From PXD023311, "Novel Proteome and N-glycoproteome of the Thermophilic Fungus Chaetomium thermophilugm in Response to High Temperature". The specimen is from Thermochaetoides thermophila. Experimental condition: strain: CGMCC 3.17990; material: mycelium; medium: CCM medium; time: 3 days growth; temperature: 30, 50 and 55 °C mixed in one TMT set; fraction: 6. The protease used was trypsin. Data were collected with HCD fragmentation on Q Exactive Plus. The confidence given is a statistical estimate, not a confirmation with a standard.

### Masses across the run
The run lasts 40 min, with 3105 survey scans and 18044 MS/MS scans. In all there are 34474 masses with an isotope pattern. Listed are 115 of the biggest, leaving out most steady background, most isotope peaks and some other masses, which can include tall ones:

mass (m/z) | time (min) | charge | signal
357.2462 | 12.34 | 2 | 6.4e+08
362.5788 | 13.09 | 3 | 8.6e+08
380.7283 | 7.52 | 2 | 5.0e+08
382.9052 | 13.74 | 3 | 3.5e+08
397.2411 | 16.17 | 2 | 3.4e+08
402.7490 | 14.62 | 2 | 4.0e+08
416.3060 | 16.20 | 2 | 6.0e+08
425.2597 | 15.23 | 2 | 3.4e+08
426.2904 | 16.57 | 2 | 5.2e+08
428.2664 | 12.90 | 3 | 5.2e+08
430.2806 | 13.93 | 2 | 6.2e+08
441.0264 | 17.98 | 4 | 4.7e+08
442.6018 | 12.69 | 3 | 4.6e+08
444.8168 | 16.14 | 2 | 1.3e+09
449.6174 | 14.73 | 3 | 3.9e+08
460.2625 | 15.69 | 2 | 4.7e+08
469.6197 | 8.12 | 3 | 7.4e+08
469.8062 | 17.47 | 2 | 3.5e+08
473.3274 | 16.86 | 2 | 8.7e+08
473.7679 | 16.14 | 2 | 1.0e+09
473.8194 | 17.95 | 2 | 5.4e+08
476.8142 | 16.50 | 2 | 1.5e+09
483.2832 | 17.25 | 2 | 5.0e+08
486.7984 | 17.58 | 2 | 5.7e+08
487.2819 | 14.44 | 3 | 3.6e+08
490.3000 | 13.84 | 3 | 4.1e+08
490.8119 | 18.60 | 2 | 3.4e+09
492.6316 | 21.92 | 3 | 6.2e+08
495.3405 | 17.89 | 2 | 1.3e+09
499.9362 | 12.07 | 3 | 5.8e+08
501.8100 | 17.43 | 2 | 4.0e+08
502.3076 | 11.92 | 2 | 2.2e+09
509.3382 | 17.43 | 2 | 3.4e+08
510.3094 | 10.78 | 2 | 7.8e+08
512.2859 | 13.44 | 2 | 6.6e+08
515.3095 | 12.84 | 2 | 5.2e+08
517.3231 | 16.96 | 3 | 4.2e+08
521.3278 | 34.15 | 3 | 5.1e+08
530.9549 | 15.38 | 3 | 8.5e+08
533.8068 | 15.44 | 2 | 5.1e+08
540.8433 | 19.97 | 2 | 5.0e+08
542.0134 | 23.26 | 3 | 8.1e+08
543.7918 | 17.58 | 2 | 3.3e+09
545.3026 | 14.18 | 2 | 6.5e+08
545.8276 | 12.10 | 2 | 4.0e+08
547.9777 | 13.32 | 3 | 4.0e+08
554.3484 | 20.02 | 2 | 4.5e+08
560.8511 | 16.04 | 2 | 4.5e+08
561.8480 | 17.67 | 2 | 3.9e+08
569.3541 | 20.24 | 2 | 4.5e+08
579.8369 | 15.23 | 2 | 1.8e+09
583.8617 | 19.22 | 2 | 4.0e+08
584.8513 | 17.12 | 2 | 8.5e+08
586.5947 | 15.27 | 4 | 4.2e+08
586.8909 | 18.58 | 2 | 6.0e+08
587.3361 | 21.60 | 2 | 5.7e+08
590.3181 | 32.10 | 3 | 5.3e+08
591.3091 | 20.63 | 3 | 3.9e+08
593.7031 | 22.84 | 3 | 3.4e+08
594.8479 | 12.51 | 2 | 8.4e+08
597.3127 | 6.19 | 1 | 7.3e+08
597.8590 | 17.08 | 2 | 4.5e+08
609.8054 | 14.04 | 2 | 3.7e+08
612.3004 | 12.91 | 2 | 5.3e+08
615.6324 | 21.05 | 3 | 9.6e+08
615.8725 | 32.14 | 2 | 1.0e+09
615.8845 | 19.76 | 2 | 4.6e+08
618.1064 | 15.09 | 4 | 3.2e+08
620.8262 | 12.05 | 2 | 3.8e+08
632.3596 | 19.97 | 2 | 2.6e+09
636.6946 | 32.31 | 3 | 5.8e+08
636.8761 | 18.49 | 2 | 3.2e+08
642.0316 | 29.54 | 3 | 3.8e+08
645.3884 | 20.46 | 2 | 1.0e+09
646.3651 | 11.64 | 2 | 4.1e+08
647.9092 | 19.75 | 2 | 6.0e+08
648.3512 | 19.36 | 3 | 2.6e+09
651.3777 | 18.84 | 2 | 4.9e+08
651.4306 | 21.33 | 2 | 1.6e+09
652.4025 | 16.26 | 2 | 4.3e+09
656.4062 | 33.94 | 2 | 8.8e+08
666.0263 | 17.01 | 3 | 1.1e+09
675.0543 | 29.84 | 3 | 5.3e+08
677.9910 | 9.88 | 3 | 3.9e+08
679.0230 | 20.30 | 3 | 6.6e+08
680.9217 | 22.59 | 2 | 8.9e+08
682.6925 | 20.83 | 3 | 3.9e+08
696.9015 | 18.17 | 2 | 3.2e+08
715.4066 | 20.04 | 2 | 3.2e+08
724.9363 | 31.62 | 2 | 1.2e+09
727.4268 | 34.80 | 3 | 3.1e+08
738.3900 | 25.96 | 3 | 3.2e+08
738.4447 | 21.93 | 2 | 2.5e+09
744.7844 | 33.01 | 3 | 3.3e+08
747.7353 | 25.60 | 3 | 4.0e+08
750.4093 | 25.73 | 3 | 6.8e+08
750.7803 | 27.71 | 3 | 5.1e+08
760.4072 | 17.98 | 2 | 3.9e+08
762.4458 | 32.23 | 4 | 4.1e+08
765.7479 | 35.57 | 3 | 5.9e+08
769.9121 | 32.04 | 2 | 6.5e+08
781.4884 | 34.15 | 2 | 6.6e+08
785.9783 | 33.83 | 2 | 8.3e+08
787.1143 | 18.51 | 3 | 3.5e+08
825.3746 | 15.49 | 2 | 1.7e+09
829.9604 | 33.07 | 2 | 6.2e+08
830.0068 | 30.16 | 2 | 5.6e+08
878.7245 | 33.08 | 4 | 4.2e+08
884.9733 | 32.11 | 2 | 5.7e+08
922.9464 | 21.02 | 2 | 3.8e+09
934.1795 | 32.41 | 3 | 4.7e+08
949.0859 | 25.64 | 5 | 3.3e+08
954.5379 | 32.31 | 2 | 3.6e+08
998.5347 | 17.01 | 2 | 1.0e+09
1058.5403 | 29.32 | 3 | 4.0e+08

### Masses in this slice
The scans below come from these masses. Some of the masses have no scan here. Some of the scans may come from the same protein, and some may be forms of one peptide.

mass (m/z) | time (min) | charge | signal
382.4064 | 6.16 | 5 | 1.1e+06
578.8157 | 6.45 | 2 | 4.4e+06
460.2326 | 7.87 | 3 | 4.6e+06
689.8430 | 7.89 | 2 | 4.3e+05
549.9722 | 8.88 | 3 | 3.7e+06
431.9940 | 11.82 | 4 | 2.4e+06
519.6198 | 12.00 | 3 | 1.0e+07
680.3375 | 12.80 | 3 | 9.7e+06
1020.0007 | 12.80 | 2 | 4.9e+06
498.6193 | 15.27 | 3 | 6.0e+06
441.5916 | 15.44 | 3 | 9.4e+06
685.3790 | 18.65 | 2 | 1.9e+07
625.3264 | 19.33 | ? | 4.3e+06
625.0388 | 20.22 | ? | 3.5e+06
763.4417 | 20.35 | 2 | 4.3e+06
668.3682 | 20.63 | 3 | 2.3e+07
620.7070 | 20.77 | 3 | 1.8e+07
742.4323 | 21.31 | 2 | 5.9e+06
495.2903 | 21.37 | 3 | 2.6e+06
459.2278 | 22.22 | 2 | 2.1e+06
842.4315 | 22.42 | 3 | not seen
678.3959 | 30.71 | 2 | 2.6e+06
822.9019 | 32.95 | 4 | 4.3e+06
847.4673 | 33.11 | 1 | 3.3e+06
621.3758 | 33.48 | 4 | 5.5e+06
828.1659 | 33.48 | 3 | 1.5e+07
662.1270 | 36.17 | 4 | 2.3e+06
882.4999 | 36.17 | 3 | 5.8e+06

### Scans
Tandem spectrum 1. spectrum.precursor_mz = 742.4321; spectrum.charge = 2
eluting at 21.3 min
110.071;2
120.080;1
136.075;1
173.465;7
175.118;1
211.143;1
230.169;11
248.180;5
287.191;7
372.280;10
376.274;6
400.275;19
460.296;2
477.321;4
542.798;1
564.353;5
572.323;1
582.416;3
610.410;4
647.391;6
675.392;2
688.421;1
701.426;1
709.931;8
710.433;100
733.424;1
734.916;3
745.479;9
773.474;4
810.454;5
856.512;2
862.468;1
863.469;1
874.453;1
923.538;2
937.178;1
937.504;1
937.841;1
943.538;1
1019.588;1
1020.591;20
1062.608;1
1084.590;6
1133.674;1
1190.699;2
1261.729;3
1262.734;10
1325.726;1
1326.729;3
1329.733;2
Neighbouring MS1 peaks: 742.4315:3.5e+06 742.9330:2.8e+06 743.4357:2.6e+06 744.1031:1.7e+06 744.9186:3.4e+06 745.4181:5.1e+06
Identified fragments:
ion	m/z
imm Y	136.075
whole tag	230.169
b1	287.191
a2	372.280
y1	376.274
b2	400.275
y2-NH3	460.296
y2	477.321
y7²⁺	542.798
y3	564.353
a4	582.416
b4	610.410
y4-CH4SO	647.391
precursor-CH4SO²⁺	710.433
precursor-H2O²⁺	733.424
a5	745.479
b5	773.474
y5-CH4SO	810.454
b6-CH4SO	856.512
y5	874.453
y6-CH4SO	923.538
b7-CH4SO	943.538
y7-CH4SO	1020.591
y7	1084.590
y8-CH4SO	1133.674
Interpretation: (tmt)-GLPLYM(ox)STK(tmt)
Confidence in the match: 0.99
Protein: Isocitrate dehydrogenase [NADP] (CTHT_0046180, G0S9K2, Chaetomium thermophilum)

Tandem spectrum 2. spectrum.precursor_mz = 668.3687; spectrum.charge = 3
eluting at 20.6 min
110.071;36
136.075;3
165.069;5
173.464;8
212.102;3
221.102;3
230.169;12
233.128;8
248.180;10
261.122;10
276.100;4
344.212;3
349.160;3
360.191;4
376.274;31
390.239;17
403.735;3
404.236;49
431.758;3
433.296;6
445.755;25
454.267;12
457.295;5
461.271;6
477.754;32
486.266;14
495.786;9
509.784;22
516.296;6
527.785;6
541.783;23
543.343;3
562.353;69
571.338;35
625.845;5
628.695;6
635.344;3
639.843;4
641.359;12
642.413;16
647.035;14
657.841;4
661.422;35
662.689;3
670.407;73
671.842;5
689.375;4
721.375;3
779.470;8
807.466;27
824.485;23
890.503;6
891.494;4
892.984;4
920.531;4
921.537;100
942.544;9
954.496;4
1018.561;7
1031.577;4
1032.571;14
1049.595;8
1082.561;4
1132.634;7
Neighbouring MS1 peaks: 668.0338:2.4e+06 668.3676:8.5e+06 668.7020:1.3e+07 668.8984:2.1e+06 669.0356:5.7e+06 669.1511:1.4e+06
Identified fragments:
ion	m/z
imm H	110.071
imm Y	136.075
whole tag	230.169
internal PY-CO	233.128
internal PY	261.122
internal M(ox)Q	276.100
b1	344.212
internal PYV	360.191
y1	376.274
b5²⁺	404.236
b2	457.295
y5²⁺	461.271
b6²⁺	477.754
b7²⁺	541.783
a3	543.343
y2	562.353
b3	571.338
a4	642.413
precursor-CH4SO³⁺	647.035
y3	661.422
precursor-NH3³⁺	662.689
b4	670.407
b9²⁺	671.842
b10²⁺	721.375
a5	779.470
b5	807.466
y4	824.485
b6-CH4SO	890.503
y5	921.537
b6	954.496
b7-CH4SO	1018.561
y6-NH3	1032.571
y6	1049.595
b7	1082.561
y7-CH4SO	1132.634
Interpretation: (tmt)-NLNVHM(ox)QPYVWK(tmt)
Confidence in the match: 0.99
Protein: Small ribosomal subunit protein uS2 (RPS0, G0RYF9, Chaetomium thermophilum)

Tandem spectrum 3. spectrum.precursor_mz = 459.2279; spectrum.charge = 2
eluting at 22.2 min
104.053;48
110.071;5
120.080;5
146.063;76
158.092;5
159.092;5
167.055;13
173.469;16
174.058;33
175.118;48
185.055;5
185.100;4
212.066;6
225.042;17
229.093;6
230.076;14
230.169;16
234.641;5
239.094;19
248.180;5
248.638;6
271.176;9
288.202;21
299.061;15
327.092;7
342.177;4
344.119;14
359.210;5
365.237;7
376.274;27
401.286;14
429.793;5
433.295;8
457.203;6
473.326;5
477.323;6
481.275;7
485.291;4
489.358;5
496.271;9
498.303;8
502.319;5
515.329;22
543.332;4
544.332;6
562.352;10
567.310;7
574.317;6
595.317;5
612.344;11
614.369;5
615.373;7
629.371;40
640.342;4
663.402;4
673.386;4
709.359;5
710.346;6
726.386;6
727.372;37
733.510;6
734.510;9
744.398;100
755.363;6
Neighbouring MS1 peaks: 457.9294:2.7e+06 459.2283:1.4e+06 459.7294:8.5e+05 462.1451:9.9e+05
Identified fragments:
ion	m/z
imm M	104.053
a1	146.063
y1-NH3	158.092
b1	174.058
y1	175.118
internal NN	229.093
internal DN	230.076
y2-NH3	271.176
y2	288.202
internal NNL	342.177
internal DNN	344.119
y3	401.286
internal DNNL	457.203
y4-NH3	498.303
y4	515.329
y5-NH3	612.344
y5	629.371
y6-H2O	726.386
y6-NH3	727.372
y6	744.398
Interpretation: (ac)-MDNNLLR
Confidence in the match: 0.99
Protein: COP9 signalosome complex subunit 1 (CTHT_0024380, G0S5D1, Chaetomium thermophilum)

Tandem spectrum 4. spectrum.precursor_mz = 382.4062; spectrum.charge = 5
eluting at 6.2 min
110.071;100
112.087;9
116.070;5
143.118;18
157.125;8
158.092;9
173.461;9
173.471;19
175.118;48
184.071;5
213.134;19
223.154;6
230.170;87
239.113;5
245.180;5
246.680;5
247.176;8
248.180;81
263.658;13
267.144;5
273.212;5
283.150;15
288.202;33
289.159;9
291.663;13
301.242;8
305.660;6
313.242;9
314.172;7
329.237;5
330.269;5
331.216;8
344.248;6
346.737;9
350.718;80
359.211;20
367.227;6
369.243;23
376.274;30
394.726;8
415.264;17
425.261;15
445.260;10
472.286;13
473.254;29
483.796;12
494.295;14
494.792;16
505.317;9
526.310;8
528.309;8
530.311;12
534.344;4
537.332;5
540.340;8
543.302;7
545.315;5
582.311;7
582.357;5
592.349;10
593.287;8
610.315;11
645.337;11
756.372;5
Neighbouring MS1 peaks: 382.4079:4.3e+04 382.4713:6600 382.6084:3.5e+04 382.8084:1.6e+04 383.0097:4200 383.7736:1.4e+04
Identified fragments:
ion	m/z
imm H	110.071
imm R-NH3	112.087
y1-NH3	158.092
y1	175.118
y3²⁺	213.134
whole tag	230.170
y4²⁺	263.658
y2	288.202
b3²⁺	305.660
a1	331.216
b1	359.211
y3	425.261
a2	445.260
b2	473.254
y4	526.310
y7²⁺	528.309
internal N(deam)GK(tmt)	530.311
b3-NH3	593.287
b3	610.315
internal N(deam)GK(tmt)D	645.337
Interpretation: (tmt)-ENHQN(deam)GK(tmt)DTHIR
Confidence in the match: 0.85
Also possible: something unlisted (0.15)
Protein: Anaphase promoting complex subunit 10-like protein (CTHT_0007590, G0RYR2, Chaetomium thermophilum)

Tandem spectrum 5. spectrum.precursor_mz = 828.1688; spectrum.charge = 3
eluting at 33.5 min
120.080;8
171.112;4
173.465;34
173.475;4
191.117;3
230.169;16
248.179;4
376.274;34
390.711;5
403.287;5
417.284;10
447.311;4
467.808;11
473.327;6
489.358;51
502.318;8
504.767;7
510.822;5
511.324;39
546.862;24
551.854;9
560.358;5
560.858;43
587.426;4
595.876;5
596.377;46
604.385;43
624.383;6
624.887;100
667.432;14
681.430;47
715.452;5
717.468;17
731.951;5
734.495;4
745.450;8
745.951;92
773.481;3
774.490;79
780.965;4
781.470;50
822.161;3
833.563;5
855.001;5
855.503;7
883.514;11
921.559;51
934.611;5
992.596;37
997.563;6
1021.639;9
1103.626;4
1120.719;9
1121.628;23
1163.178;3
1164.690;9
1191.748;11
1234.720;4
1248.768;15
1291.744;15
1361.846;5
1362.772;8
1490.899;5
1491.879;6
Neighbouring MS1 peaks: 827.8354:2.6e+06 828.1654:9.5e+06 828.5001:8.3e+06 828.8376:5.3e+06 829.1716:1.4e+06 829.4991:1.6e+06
Identified fragments:
ion	m/z
imm F	120.080
internal VA	171.112
whole tag	230.169
y1	376.274
b3²⁺	417.284
b4²⁺	467.808
y2	489.358
b5-H2O²⁺	502.318
b5²⁺	511.324
b6-H2O²⁺	551.854
b6²⁺	560.858
b1	587.426
b7²⁺	596.377
y3	604.385
b8²⁺	624.887
b9²⁺	681.430
y4	717.468
b2	734.495
b10²⁺	745.951
y5	774.490
b11²⁺	781.470
precursor-H2O³⁺	822.161
b3	833.563
b12²⁺	855.001
b12²⁺ 13C	855.503
b13²⁺	883.514
y6	921.559
b4	934.611
y7	992.596
b15²⁺	997.563
b5	1021.639
y8-H2O	1103.626
b6	1120.719
y8	1121.628
b7	1191.748
y9	1234.720
b8	1248.768
y10	1291.744
b9	1361.846
y11	1362.772
b10	1490.899
Interpretation: (tmt)-K(tmt)FVTSVAGLEAFGLDLK(tmt)
Confidence in the match: 0.99
Protein: Translation machinery-associated protein 22 (CTHT_0003250, G0RZK2, Chaetomium thermophilum)

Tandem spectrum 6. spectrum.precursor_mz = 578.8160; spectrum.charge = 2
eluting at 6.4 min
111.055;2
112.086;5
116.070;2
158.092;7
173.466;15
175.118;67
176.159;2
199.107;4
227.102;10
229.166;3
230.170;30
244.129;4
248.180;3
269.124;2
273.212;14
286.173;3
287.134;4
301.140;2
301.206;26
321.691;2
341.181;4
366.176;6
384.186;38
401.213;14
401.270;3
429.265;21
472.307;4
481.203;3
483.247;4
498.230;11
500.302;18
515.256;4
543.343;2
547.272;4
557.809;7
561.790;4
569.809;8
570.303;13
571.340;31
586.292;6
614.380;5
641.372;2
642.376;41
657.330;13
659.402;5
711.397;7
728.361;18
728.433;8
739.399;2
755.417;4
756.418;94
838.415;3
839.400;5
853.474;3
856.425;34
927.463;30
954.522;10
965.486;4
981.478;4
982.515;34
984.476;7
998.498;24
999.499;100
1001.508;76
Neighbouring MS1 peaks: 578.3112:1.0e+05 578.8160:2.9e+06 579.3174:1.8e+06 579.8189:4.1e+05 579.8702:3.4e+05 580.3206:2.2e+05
Identified fragments:
ion	m/z
imm R-NH3	112.086
y1-NH3	158.092
y1	175.118
internal PE-CO	199.107
internal PE	227.102
whole tag	230.170
a1	273.212
y2-NH3	287.134
b1	301.206
y3-NH3	384.186
y3	401.213
a2	401.270
b2	429.265
a3	472.307
y4-NH3	498.230
b3	500.302
y4	515.256
a4	543.343
precursor-H2O²⁺	569.809
precursor-NH3²⁺	570.303
b4	571.340
y5	586.292
a5	614.380
b5	642.376
y6	657.330
y7	728.361
b6-NH3	739.399
b6	756.418
y8-H2O	838.415
y8-NH3	839.400
b7	853.474
y8	856.425
a8	954.522
b8-NH3	965.486
b8	982.515
Interpretation: (tmt)-AQAAANPER
Confidence in the match: 0.99
Protein: Uncharacterized protein (CTHT_0011070, G0S0S5, Chaetomium thermophilum)

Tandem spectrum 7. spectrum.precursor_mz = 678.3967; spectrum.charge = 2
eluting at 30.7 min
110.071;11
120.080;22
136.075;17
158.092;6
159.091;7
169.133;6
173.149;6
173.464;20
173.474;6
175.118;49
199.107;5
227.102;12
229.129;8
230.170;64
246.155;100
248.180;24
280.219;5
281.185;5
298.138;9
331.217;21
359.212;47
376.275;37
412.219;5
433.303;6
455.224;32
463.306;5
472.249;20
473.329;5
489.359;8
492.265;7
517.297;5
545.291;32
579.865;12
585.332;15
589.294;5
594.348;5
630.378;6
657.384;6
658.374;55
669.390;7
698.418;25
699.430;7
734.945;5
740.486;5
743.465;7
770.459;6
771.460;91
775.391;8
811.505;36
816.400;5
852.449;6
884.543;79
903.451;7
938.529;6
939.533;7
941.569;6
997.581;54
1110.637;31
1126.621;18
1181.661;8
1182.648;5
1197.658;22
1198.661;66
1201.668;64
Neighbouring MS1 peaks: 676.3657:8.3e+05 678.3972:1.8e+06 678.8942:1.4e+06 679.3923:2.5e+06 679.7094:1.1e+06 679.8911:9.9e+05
Identified fragments:
ion	m/z
y1-NH3	158.092
imm W	159.091
y1	175.118
internal PE-CO	199.107
internal PE	227.102
y2-NH3	229.129
whole tag	230.170
y2	246.155
internal PEA	298.138
a1	331.217
b1	359.212
y4-NH3	455.224
y4	472.249
a2	517.297
b2	545.291
y5	585.332
a3	630.378
b3	658.374
precursor-H2O²⁺	669.390
y6	698.418
a4	743.465
b4	771.460
y7	811.505
b5	884.543
y8	997.581
b7	1110.637
Interpretation: (tmt)-EWLILPEAR
Confidence in the match: 0.99
Protein: F-box domain-containing protein (CTHT_0028420, G0S7K0, Chaetomium thermophilum)

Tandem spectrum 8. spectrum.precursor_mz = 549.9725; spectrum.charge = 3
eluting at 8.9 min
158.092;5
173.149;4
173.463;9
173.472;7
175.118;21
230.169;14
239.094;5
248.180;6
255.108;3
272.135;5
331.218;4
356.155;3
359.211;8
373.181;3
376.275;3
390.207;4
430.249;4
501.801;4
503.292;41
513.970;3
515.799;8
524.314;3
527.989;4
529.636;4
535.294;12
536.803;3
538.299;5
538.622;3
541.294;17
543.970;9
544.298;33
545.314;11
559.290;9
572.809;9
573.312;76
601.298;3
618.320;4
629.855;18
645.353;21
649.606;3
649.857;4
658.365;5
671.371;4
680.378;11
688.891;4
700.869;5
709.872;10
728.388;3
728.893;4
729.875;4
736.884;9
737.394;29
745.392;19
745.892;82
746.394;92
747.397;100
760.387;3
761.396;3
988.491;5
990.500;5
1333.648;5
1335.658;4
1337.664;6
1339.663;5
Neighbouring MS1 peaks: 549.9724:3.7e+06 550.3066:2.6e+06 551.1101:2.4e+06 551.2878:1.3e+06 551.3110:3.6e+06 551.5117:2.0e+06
Identified fragments:
ion	m/z
y1-NH3	158.092
y1	175.118
whole tag	230.169
y2-NH3	272.135
a1	331.218
b1	359.211
y3-NH3	373.181
y3	390.207
b2	430.249
y4	503.292
b5²⁺	515.799
y7-NH3²⁺	536.803
precursor-H2O³⁺	543.970
precursor-NH3³⁺	544.298
y7²⁺	545.314
b3	559.290
b6²⁺	573.312
y5-NH3	601.298
y5	618.320
b7²⁺	629.855
y9²⁺	645.353
b8-H2O²⁺	671.371
b8²⁺	680.378
b9-H2O²⁺	728.388
b9-H2O²⁺ 13C	728.893
b9²⁺	737.394
Interpretation: (tmt)-EAENK(tmt)DITNR
Confidence in the match: 0.99
Protein: COP9 signalosome complex subunit 1 (CTHT_0024380, G0S5D1, Chaetomium thermophilum)

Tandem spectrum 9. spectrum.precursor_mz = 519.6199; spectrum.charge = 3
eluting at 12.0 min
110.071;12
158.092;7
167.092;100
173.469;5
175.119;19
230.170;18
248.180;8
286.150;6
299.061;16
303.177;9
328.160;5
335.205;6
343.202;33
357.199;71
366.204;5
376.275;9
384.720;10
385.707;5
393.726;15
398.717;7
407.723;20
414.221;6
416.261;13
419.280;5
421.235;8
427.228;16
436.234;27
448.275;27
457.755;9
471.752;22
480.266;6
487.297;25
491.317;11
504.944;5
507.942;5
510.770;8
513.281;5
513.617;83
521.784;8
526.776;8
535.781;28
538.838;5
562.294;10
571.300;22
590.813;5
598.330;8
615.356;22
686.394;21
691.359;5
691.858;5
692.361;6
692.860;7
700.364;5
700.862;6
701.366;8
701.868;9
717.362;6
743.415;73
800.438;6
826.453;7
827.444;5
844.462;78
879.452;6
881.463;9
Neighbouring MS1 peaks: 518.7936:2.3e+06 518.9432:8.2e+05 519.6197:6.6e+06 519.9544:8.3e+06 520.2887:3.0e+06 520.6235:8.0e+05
Identified fragments:
ion	m/z
imm H	110.071
y1-NH3	158.092
y1	175.119
whole tag	230.170
y3-NH3	286.150
y3	303.177
internal GAQA	328.160
b4²⁺	357.199
b5-H2O²⁺	398.717
b5²⁺	407.723
y9-NH3²⁺	414.221
y4	416.261
b6-H2O²⁺	427.228
b6²⁺	436.234
b2	448.275
b7²⁺	471.752
y5	487.297
a3	491.317
y10-H2O²⁺	510.770
precursor-H2O³⁺	513.617
b8-H2O²⁺	526.776
b8²⁺	535.781
b9-H2O²⁺	562.294
b9²⁺	571.300
y12²⁺	590.813
y6-NH3	598.330
y6	615.356
y7	686.394
y8	743.415
y9-H2O	826.453
y9	844.462
Interpretation: (tmt)-FAAH(cam)TGAQAIAGR
Confidence in the match: 0.75
Also possible: something unlisted (0.25)
Protein: Small ribosomal subunit protein uS2 (RPS0, G0RYF9, Chaetomium thermophilum), if the peptide is right

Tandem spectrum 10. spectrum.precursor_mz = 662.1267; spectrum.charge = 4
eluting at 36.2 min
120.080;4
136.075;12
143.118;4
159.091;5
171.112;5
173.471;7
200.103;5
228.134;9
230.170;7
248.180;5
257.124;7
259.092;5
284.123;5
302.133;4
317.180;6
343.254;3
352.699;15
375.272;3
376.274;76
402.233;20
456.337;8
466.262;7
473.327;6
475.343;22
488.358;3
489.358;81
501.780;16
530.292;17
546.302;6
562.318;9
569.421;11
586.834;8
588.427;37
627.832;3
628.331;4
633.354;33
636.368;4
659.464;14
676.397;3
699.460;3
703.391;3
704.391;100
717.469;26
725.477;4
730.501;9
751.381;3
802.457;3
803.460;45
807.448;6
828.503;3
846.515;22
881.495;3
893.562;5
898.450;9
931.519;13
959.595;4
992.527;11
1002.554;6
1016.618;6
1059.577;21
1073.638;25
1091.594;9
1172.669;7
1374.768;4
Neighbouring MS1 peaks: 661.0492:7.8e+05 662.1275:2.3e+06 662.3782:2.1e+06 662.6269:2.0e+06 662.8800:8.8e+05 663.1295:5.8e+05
Identified fragments:
ion	m/z
imm F	120.080
internal AV-CO	143.118
internal AV	171.112
internal QA	200.103
internal VQ	228.134
whole tag	230.170
internal QAG	257.124
internal EE	259.092
internal VDS-H2O	284.123
internal VDS	302.133
y1	376.274
y2	489.358
b4	562.318
y3	588.427
b5	633.354
a6	676.397
y4-H2O	699.460
b6	704.391
y4	717.469
b7	803.460
y5-H2O	828.503
y5	846.515
b8	931.519
y6	959.595
b9	1002.554
y7	1016.618
b10	1059.577
y8	1073.638
b11	1172.669
y11	1374.768
Interpretation: (tmt)-FGGAAAVQAGIVDSVGGLEEVLK(tmt)
Confidence in the match: 0.99
Protein: Enoyl-CoA hydratase-like protein (CTHT_0007130, G0RYL6, Chaetomium thermophilum)

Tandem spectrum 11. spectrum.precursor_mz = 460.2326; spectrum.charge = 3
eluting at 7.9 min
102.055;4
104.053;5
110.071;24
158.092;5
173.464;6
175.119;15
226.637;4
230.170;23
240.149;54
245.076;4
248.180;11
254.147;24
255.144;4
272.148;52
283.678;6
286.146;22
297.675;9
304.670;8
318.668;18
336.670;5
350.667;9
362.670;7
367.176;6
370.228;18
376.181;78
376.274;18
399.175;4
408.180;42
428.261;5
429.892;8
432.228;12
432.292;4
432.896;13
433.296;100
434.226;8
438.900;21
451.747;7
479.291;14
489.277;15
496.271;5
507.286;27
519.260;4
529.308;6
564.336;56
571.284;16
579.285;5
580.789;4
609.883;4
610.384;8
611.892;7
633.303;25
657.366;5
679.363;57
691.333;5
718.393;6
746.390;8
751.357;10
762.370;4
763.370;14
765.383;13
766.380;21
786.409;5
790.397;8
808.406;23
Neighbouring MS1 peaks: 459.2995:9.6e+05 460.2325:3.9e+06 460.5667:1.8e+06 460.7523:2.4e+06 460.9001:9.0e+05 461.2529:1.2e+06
Identified fragments:
ion	m/z
imm E	102.055
imm M	104.053
imm H	110.071
whole tag	230.170
b3²⁺	286.146
b4²⁺	350.667
b2-CH4SO	370.228
y1	376.274
b5-H2O²⁺	399.175
b5²⁺	408.180
y2	433.296
b2	434.226
precursor-CH4SO³⁺	438.900
b3-CH4SO	507.286
y3	564.336
b3	571.284
y4	679.363
b5-CH4SO	751.357
y5-H2O	790.397
y5	808.406
Interpretation: (tmt)-M(ox)GHEDMGK(tmt)
Confidence in the match: 0.99
Protein: COP9 signalosome complex subunit 1 (CTHT_0024380, G0S5D1, Chaetomium thermophilum)

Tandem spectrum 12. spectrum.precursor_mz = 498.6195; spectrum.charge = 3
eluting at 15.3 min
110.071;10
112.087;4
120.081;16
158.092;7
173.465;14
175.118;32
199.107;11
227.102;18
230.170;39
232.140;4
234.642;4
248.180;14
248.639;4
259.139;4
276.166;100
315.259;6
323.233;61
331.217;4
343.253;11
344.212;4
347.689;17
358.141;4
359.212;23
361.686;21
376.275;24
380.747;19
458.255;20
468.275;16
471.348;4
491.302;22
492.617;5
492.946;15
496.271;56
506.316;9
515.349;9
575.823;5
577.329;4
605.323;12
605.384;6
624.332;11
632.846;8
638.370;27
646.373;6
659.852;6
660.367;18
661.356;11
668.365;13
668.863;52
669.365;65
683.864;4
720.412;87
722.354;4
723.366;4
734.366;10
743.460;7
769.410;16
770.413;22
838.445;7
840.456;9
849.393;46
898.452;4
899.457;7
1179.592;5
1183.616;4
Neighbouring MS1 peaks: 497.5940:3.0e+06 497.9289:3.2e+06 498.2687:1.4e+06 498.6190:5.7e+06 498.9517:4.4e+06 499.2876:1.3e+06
Identified fragments:
ion	m/z
imm R-NH3	112.087
imm F	120.081
y1-NH3	158.092
y1	175.118
whole tag	230.170
y3²⁺	323.233
b1	344.212
y4²⁺	380.747
b2	458.255
precursor-H2O³⁺	492.617
precursor-NH3³⁺	492.946
y2-NH3	515.349
y7²⁺	575.823
a3	577.329
b3	605.323
b7²⁺	660.367
b4	734.366
y4-NH3	743.460
b5	849.393
Interpretation: (tmt)-NNFEDLK(tmt)R
Confidence in the match: 0.99
Protein: Uncharacterized protein (CTHT_0062720, G0SE73, Chaetomium thermophilum)

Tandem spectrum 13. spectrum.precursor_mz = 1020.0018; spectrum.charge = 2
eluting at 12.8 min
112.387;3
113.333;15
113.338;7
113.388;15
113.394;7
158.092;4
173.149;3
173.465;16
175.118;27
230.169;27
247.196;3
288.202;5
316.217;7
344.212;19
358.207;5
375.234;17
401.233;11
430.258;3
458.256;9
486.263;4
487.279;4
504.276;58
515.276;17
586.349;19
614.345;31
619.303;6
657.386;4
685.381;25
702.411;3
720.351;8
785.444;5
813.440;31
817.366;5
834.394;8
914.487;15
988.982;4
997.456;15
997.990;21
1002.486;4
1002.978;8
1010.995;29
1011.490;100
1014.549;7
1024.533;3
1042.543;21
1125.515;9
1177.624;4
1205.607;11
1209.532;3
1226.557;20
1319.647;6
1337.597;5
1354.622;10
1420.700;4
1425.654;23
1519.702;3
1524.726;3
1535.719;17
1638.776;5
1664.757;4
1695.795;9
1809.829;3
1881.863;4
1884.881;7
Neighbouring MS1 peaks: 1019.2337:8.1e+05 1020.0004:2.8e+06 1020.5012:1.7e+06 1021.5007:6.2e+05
Identified fragments:
ion	m/z
y1-NH3	158.092
y1	175.118
whole tag	230.169
y2	288.202
a1	316.217
b1	344.212
y3-NH3	358.207
y3	375.234
b2	401.233
a3	430.258
b3	458.256
y4-H2O	486.263
a4	487.279
y4	504.276
b4	515.276
a5	586.349
b5	614.345
y5	619.303
a6	657.386
b6	685.381
y6	720.351
a7	785.444
b7	813.440
y7-NH3	817.366
y7	834.394
b8	914.487
y8	997.456
precursor-H2O²⁺	1010.995
precursor-NH3²⁺	1011.490
a9	1014.549
b9-H2O	1024.533
b9	1042.543
y9	1125.515
b10	1205.607
y10-NH3	1209.532
y10	1226.557
b11	1319.647
y11-NH3	1337.597
y11	1354.622
b12	1420.700
y12	1425.654
y13	1524.726
b13	1535.719
y15	1638.776
b14	1664.757
y16	1695.795
Interpretation: (tmt)-NGGGVAQTQYNTDESIR
Confidence in the match: 0.99
Protein: Isocitrate dehydrogenase [NADP] (CTHT_0046180, G0S9K2, Chaetomium thermophilum)

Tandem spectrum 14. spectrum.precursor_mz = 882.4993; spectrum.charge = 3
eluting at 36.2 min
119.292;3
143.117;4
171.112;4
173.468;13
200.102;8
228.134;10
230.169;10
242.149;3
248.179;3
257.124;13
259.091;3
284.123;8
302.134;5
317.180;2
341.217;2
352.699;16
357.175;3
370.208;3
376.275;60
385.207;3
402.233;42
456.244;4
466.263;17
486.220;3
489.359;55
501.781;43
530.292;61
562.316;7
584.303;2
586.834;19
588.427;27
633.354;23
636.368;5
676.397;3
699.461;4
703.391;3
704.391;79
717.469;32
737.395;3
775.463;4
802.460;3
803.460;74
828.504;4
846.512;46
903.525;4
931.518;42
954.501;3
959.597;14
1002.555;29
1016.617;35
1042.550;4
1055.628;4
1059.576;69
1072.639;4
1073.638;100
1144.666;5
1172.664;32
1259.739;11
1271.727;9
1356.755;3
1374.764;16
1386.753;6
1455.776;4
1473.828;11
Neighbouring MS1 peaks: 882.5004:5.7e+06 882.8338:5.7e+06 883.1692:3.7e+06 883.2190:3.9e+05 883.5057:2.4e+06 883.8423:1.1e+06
The same neutral mass as scan 10, in a different charge state and at about the same time. Recurring here: that scan's y2, y3, y4, y5, y6, y7, y8 and y11.
Identified fragments:
ion	m/z
internal AV-CO	143.117
internal AV	171.112
internal QA	200.102
internal VQ	228.134
whole tag	230.169
internal AAV	242.149
internal QAG	257.124
internal EE	259.091
internal VDS-H2O	284.123
internal VDS	302.134
internal AGIV	341.217
internal GGLE	357.175
internal AAVQ	370.208
y1	376.275
internal GIVD	385.207
y2	489.359
b4	562.316
y3	588.427
b5	633.354
a6	676.397
y4-H2O	699.461
b6	704.391
y4	717.469
a7	775.463
b7	803.460
y5-H2O	828.504
y5	846.512
a8	903.525
b8	931.518
y6	959.597
b9	1002.555
y7	1016.617
b10-NH3	1042.550
y8-H2O	1055.628
b10	1059.576
y8	1073.638
a11	1144.666
b11	1172.664
y10	1259.739
b12	1271.727
y11-H2O	1356.755
y11	1374.764
b13	1386.753
b14-H2O	1455.776
y12	1473.828
Interpretation: (tmt)-FGGAAAVQAGIVDSVGGLEEVLK(tmt)
Confidence in the match: 0.99
Protein: Enoyl-CoA hydratase-like protein (CTHT_0007130, G0RYL6, Chaetomium thermophilum)

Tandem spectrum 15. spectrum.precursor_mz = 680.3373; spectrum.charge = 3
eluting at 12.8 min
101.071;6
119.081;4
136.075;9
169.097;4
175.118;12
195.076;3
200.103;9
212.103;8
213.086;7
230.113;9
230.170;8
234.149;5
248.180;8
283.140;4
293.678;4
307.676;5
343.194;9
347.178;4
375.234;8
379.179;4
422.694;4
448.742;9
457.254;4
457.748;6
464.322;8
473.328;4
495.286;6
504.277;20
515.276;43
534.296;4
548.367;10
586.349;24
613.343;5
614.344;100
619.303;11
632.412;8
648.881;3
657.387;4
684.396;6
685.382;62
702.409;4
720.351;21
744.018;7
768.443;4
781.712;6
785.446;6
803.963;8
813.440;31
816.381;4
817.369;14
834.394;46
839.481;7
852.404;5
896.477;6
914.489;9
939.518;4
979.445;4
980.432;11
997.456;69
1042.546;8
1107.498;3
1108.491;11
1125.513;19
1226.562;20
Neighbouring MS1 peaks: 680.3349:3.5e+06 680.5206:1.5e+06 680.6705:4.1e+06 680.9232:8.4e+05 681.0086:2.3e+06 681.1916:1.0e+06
Same neutral mass as scan 13, in a different charge state and at about the same time. Recurring here: scan 13's y3, y4, y5, y6, y7, y8, y9 and y10.
Identified fragments:
ion	m/z
imm Q	101.071
imm Y	136.075
y1	175.118
internal AQ	200.103
internal QT-H2O	212.103
internal QT	230.113
whole tag	230.170
y3	375.234
y4	504.277
b4	515.276
a5	586.349
b5	614.344
y5	619.303
a6	657.387
b6	685.382
y6	720.351
a7	785.446
b7	813.440
y7-H2O	816.381
y7-NH3	817.369
y7	834.394
b8-H2O	896.477
b8	914.489
y8-H2O	979.445
y8-NH3	980.432
y8	997.456
b9	1042.546
y9-H2O	1107.498
y9-NH3	1108.491
y9	1125.513
y10	1226.562
Interpretation: (tmt)-NGGGVAQTQYNTDESIR
Confidence in the match: 0.99
Protein: Isocitrate dehydrogenase [NADP] (CTHT_0046180, G0S9K2, Chaetomium thermophilum)

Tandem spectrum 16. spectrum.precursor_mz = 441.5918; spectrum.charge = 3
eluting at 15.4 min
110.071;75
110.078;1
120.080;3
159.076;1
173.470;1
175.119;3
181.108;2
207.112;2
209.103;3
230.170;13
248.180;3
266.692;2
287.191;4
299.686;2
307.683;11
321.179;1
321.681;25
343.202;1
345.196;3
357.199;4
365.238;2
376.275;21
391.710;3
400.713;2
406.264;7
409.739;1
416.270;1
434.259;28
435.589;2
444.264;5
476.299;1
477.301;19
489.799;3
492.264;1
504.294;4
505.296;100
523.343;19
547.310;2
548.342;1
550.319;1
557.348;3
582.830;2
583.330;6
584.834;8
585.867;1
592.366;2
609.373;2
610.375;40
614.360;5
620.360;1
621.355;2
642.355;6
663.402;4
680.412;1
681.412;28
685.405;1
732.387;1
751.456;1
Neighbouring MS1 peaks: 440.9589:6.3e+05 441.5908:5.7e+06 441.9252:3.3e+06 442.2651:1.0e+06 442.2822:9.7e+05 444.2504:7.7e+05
Identified fragments:
ion	m/z
imm H	110.071
imm F	120.080
internal AS	159.076
internal AH-CO	181.108
internal AH	209.103
whole tag	230.170
b1	287.191
b4²⁺	321.681
b5²⁺	357.199
y1	376.275
b6-H2O²⁺	391.710
b6²⁺	400.713
a2	406.264
y5²⁺	409.739
b2	434.259
precursor-H2O³⁺	435.589
a3	477.301
b3	505.296
y2	523.343
y3-H2O	592.366
y3	610.375
a4	614.360
b4	642.355
y4-H2O	663.402
y4	681.412
Interpretation: (tmt)-GFAHASFK(tmt)
Confidence in the match: 0.99
Protein: Isocitrate dehydrogenase [NADP] (CTHT_0046180, G0S9K2, Chaetomium thermophilum)

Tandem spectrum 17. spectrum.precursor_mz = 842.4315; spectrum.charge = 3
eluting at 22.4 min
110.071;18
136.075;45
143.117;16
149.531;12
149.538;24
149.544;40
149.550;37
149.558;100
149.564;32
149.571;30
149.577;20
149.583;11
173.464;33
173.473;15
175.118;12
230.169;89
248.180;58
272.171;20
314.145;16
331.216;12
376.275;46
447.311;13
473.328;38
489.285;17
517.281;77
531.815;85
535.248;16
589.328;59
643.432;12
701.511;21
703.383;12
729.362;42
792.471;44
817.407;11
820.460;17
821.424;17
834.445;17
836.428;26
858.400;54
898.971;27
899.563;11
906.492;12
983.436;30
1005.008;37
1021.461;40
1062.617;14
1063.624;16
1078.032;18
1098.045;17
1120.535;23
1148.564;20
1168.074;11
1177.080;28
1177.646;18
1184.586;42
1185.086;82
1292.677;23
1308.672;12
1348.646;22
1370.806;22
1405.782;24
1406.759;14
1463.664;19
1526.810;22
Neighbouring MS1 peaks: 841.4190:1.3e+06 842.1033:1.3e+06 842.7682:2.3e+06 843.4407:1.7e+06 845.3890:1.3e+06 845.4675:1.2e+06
Identified fragments:
ion	m/z
imm Y	136.075
y1	175.118
whole tag	230.169
y2	272.171
b1	331.216
a3	489.285
b3	517.281
y7²⁺	531.815
y8²⁺	589.328
y10²⁺	703.383
b5	729.362
y12²⁺	834.445
precursor-H2O³⁺	836.428
b6	858.400
y13²⁺	898.971
y6	899.563
y15²⁺	1005.008
b7	1021.461
y7	1062.617
y7 13C	1063.624
b15²⁺	1078.032
y17²⁺	1098.045
b8	1120.535
y8	1177.646
y9	1292.677
b10	1348.646
b11	1463.664
Interpretation: (tmt)-TGEPDEYVLDDYGNK(tmt)VPR
Confidence in the match: 0.99
Protein: Uncharacterized protein (CTHT_0062720, G0SE73, Chaetomium thermophilum)

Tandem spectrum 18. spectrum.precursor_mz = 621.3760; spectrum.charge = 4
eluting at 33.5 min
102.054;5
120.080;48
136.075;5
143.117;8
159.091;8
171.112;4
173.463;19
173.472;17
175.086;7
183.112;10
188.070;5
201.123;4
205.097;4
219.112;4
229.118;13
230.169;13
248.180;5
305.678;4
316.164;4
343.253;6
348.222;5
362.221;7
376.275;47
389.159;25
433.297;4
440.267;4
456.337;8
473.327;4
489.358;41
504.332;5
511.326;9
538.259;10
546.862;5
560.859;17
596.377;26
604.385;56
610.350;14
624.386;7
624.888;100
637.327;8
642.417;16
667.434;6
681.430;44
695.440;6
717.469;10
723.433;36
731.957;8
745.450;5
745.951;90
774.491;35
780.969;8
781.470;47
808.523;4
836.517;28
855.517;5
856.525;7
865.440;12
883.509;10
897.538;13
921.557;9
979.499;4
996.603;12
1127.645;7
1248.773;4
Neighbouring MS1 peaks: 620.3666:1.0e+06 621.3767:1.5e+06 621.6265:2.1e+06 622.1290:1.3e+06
The same neutral mass as scan 5, in a different charge state and at about the same time. The peaks in common include scan 5's b11²⁺, b13²⁺, y1, y2, y3, y4, y5 and y6.
Identified fragments:
ion	m/z
imm E	102.054
imm F	120.080
internal VA-CO	143.117
internal VA	171.112
internal VT-H2O	183.112
internal VT	201.123
internal FG	205.097
internal AF	219.112
internal LD	229.118
whole tag	230.169
y1	376.275
y2	489.358
b5²⁺	511.326
b6²⁺	560.859
b7²⁺	596.377
y3	604.385
b8²⁺	624.888
b9²⁺	681.430
y4	717.469
b10²⁺	745.951
y5	774.491
b11²⁺	781.470
b13²⁺	883.509
y6	921.557
b8	1248.773
Interpretation: (tmt)-K(tmt)FVTSVAGLEAFGLDLK(tmt)
Confidence in the match: 0.99
Protein: Translation machinery-associated protein 22 (CTHT_0003250, G0RZK2, Chaetomium thermophilum)

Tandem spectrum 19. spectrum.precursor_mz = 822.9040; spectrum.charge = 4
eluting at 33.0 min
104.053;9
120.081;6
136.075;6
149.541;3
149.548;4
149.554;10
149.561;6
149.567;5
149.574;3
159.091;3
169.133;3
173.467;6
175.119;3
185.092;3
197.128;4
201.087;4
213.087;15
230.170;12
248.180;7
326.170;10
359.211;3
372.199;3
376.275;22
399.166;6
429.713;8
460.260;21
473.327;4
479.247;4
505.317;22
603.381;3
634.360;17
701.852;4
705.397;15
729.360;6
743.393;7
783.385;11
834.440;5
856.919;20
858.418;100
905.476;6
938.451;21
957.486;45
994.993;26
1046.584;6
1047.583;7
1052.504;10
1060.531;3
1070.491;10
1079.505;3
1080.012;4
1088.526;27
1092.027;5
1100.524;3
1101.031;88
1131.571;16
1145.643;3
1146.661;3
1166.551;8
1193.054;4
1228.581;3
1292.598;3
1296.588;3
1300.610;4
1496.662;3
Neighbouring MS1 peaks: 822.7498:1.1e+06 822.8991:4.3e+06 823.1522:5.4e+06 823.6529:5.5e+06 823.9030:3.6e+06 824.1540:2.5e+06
Identified fragments:
ion	m/z
imm M	104.053
imm F	120.081
imm Y	136.075
imm W	159.091
internal PD-CO	185.092
internal EA	201.087
internal PD	213.087
whole tag	230.170
internal PDL	326.170
b1	359.211
y1	376.275
internal PWD	399.166
b2	460.260
y2	505.317
y3	634.360
y10²⁺	701.852
y4	705.397
b4	743.393
y11²⁺	783.385
y5	834.440
y12²⁺	856.919
b5	858.418
y6	905.476
y13²⁺	938.451
b6	957.486
y14²⁺	994.993
y15²⁺	1052.504
a7	1060.531
b15²⁺	1079.505
b15²⁺ 13C	1080.012
b7	1088.526
y16-H2O²⁺	1092.027
y16²⁺	1101.031
y8	1131.571
y17²⁺	1166.551
y9-H2O	1228.581
b19²⁺	1292.598
b9	1300.610
Interpretation: (tmt)-ETPWDVMPDLYFYRDPEAEAEEK(tmt)
Confidence in the match: 0.90
Protein: Small ribosomal subunit protein uS2 (RPS0, G0RYF9, Chaetomium thermophilum)

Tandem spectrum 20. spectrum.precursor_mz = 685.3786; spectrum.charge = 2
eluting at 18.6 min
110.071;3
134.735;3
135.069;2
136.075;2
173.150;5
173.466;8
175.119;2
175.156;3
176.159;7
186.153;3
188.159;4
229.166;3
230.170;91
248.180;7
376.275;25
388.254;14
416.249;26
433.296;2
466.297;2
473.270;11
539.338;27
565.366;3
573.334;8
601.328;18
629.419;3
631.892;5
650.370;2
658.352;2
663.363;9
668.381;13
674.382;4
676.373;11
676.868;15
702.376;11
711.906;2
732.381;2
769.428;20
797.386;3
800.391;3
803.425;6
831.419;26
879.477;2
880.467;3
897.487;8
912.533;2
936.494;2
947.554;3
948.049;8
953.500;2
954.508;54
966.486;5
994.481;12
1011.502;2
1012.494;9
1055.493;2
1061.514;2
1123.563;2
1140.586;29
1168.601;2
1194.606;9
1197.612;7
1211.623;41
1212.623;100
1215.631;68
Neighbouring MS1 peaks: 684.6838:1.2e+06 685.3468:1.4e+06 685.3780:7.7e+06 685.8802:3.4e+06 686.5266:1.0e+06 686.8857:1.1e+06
Identified fragments:
ion	m/z
imm Y	136.075
whole tag	230.170
y1	376.275
a1	388.254
b1	416.249
b2	473.270
y2	539.338
a3	573.334
b3	601.328
y3-H2O	650.370
y3	668.381
a4	674.382
precursor-H2O²⁺	676.373
precursor-NH3²⁺	676.868
b4	702.376
y4	769.428
a5	803.425
b5	831.419
y5-H2O	879.477
y5-NH3	880.467
y5	897.487
y6-H2O	936.494
y6	954.508
a6	966.486
b6	994.481
Interpretation: (tmt)-WGQTEYK(tmt)
Confidence in the match: 0.99
Protein: Sm protein F (CTHT_0005760, G0RY82, Chaetomium thermophilum)

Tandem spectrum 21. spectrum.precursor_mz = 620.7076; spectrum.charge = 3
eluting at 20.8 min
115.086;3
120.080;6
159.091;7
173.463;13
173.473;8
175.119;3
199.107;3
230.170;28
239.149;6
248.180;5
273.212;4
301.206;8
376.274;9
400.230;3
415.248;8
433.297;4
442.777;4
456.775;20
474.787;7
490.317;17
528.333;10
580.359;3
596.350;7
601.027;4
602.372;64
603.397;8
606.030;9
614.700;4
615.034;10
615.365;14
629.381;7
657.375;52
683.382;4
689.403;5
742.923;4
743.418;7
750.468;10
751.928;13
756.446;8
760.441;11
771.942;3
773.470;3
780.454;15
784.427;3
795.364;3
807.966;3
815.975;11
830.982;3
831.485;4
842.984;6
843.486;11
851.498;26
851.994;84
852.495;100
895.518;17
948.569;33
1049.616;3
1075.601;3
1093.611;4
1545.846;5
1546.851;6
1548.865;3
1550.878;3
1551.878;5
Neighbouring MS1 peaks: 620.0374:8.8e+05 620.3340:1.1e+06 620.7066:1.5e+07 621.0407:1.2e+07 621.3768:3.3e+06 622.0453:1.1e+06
Identified fragments:
ion	m/z
imm F	120.080
internal PT	199.107
whole tag	230.170
a1	273.212
b1	301.206
y1	376.274
b2	415.248
b6²⁺	456.775
y6²⁺	474.787
y2	490.317
b3	528.333
y8²⁺	602.372
y3	603.397
precursor-H2O³⁺	614.700
precursor-NH3³⁺	615.034
precursor-NH3³⁺ 13C	615.365
a4	629.381
b4	657.375
b11²⁺	742.923
y4	750.468
b5	756.446
y11-NH3²⁺	771.942
y11²⁺	780.454
b6-NH3	895.518
y6	948.569
b8-NH3	1093.611
Interpretation: (tmt)-ANLEVRPTFINK(tmt)
Confidence in the match: 0.99
Protein: Trehalose-6-phosphate synthase-like protein (CTHT_0049680, G0SBC0, Chaetomium thermophilum)

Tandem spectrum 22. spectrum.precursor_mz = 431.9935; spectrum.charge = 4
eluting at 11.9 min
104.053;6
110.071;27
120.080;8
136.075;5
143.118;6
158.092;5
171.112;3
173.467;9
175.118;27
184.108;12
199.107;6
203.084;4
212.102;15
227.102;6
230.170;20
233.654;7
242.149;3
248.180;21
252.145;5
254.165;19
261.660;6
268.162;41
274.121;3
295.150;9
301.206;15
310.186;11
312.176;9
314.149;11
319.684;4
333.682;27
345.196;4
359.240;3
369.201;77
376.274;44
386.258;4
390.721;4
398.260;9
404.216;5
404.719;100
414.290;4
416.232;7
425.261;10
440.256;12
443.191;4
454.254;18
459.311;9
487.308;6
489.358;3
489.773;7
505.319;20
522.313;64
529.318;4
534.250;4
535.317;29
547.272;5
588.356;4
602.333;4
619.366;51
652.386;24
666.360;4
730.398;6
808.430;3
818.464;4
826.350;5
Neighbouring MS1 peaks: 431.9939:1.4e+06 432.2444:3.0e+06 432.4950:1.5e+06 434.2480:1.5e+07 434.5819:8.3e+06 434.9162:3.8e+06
Identified fragments:
ion	m/z
imm M	104.053
imm H	110.071
internal AV-CO	143.118
y1-NH3	158.092
internal AV	171.112
y1	175.118
internal MA	203.084
whole tag	230.170
internal AAV	242.149
y4²⁺	261.660
b3²⁺	268.162
internal MAA	274.121
y2-NH3	295.150
b1	301.206
y5²⁺	310.186
y2	312.176
b4²⁺	333.682
b5²⁺	369.201
b2	398.260
b6²⁺	404.719
y3	425.261
b7²⁺	454.254
b8²⁺	489.773
y4	522.313
b3	535.317
b10²⁺	602.333
y5	619.366
b4	666.360
y6-NH3	730.398
b6	808.430
y7	818.464
Interpretation: (tmt)-APHMAAVAQPPIHR
Confidence in the match: 0.99
Protein: Anaphase promoting complex subunit 10-like protein (CTHT_0007590, G0RYR2, Chaetomium thermophilum)

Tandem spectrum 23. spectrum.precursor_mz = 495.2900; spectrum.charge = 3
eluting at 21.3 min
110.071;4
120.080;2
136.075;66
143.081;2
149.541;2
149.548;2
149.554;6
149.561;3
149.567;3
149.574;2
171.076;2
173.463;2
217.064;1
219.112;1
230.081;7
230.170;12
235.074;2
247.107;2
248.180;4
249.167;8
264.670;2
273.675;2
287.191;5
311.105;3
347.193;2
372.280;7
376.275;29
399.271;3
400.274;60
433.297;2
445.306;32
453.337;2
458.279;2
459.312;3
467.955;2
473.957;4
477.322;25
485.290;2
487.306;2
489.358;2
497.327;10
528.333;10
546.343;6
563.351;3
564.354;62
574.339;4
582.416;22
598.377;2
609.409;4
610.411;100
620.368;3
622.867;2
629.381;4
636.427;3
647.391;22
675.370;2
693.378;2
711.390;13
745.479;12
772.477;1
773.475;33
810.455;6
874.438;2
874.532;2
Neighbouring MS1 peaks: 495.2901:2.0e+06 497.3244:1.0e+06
Same neutral mass as scan 1, in a different charge state and at about the same time. Shared peaks include scan 1's b1, b2, b4, b5, y1, y2 and y3.
Identified fragments:
ion	m/z
imm Y	136.075
internal M(ox)S-H2O	217.064
whole tag	230.170
internal M(ox)S	235.074
y3-H2O²⁺	273.675
b1	287.191
internal YM(ox)	311.105
y4-H2O²⁺	347.193
a2	372.280
y1	376.275
b2	400.274
y2-H2O	459.312
precursor-CH4SO³⁺	473.957
y2	477.322
b3	497.327
y3-H2O	546.343
y3	564.354
a4	582.416
b4	610.411
y4-CH4SO	647.391
y4-H2O	693.378
y4	711.390
a5	745.479
b5	773.475
y5-CH4SO	810.455
Interpretation: (tmt)-GLPLYM(ox)STK(tmt)
Confidence in the match: 0.99
Protein: Isocitrate dehydrogenase [NADP] (CTHT_0046180, G0S9K2, Chaetomium thermophilum)

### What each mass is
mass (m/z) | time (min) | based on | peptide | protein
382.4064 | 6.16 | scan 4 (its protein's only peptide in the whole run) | (tmt)-ENHQN(deam)GK(tmt)DTHIR | Anaphase promoting complex subunit 10-like protein (G0RYR2) (rests on one peptide)
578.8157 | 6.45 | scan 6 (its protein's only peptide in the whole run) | (tmt)-AQAAANPER | Uncharacterized protein (G0S0S5) (rests on one peptide)
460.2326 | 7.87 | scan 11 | (tmt)-M(ox)GHEDMGK(tmt) | COP9 signalosome complex subunit 1 (G0S5D1)
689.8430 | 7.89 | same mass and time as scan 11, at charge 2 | (tmt)-M(ox)GHEDMGK(tmt) | COP9 signalosome complex subunit 1 (G0S5D1)
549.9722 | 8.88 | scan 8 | (tmt)-EAENK(tmt)DITNR | COP9 signalosome complex subunit 1 (G0S5D1)
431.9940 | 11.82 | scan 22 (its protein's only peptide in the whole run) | (tmt)-APHMAAVAQPPIHR | Anaphase promoting complex subunit 10-like protein (G0RYR2) (rests on one peptide)
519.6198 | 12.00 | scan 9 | (tmt)-FAAH(cam)TGAQAIAGR (uncertain) | RPS0, if the peptide is right
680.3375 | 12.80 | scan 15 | (tmt)-NGGGVAQTQYNTDESIR | Isocitrate dehydrogenase [NADP] (G0S9K2)
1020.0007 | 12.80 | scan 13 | (tmt)-NGGGVAQTQYNTDESIR | Isocitrate dehydrogenase [NADP] (G0S9K2)
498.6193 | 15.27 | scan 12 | (tmt)-NNFEDLK(tmt)R | Uncharacterized protein (G0SE73)
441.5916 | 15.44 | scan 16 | (tmt)-GFAHASFK(tmt) | Isocitrate dehydrogenase [NADP] (G0S9K2)
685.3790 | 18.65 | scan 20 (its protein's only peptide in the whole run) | (tmt)-WGQTEYK(tmt) | Sm protein F (G0RY82) (rests on one peptide)
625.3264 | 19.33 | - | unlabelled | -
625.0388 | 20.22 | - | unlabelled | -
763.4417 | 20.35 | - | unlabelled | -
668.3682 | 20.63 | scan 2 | (tmt)-NLNVHM(ox)QPYVWK(tmt) | RPS0
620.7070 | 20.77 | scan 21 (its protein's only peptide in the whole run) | (tmt)-ANLEVRPTFINK(tmt) | Trehalose-6-phosphate synthase-like protein (G0SBC0) (rests on one peptide)
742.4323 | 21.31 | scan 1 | (tmt)-GLPLYM(ox)STK(tmt) | Isocitrate dehydrogenase [NADP] (G0S9K2)
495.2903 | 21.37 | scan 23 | (tmt)-GLPLYM(ox)STK(tmt) | Isocitrate dehydrogenase [NADP] (G0S9K2)
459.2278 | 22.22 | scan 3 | (ac)-MDNNLLR | COP9 signalosome complex subunit 1 (G0S5D1)
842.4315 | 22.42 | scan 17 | (tmt)-TGEPDEYVLDDYGNK(tmt)VPR | Uncharacterized protein (G0SE73)
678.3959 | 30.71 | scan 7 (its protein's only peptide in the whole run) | (tmt)-EWLILPEAR | F-box domain-containing protein (G0S7K0) (rests on one peptide)
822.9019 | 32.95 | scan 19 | (tmt)-ETPWDVMPDLYFYRDPEAEAEEK(tmt) | RPS0
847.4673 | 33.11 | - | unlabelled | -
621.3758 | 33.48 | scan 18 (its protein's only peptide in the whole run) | (tmt)-K(tmt)FVTSVAGLEAFGLDLK(tmt) | Translation machinery-associated protein 22 (G0RZK2) (rests on one peptide)
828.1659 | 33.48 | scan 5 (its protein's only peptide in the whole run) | (tmt)-K(tmt)FVTSVAGLEAFGLDLK(tmt) | Translation machinery-associated protein 22 (G0RZK2) (rests on one peptide)
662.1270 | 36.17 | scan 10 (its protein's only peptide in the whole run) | (tmt)-FGGAAAVQAGIVDSVGGLEEVLK(tmt) | Enoyl-CoA hydratase-like protein (G0RYL6) (rests on one peptide)
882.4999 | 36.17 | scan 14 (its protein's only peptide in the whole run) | (tmt)-FGGAAAVQAGIVDSVGGLEEVLK(tmt) | Enoyl-CoA hydratase-like protein (G0RYL6) (rests on one peptide)

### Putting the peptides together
- Scans 1, 13, 15, 16 and 23: 3 peptides of Isocitrate dehydrogenase [NADP] (CTHT_0046180, G0S9K2, Chaetomium thermophilum). These scans cover residues 242-266 and 272-280 of its 482 residues.
- Scans 2 and 19: 2 peptides of Small ribosomal subunit protein uS2 (RPS0, G0RYF9, Chaetomium thermophilum). These scans cover residues 31-42 and 195-217 of its 285 residues. Scan 9 may belong here too.
- Scans 3, 8 and 11: 3 peptides of COP9 signalosome complex subunit 1 (CTHT_0024380, G0S5D1, Chaetomium thermophilum). These scans cover residues 1-7, 103-112 and 131-138 of its 458 residues.
- Scans 4 and 22: 2 peptides of Anaphase promoting complex subunit 10-like protein (CTHT_0007590, G0RYR2, Chaetomium thermophilum). These scans cover residues 246-257 and 275-288 of its 332 residues.
- Scans 12 and 17: 2 peptides of Uncharacterized protein (CTHT_0062720, G0SE73, Chaetomium thermophilum). These scans cover residues 597-614 and 1164-1171 of its 1743 residues.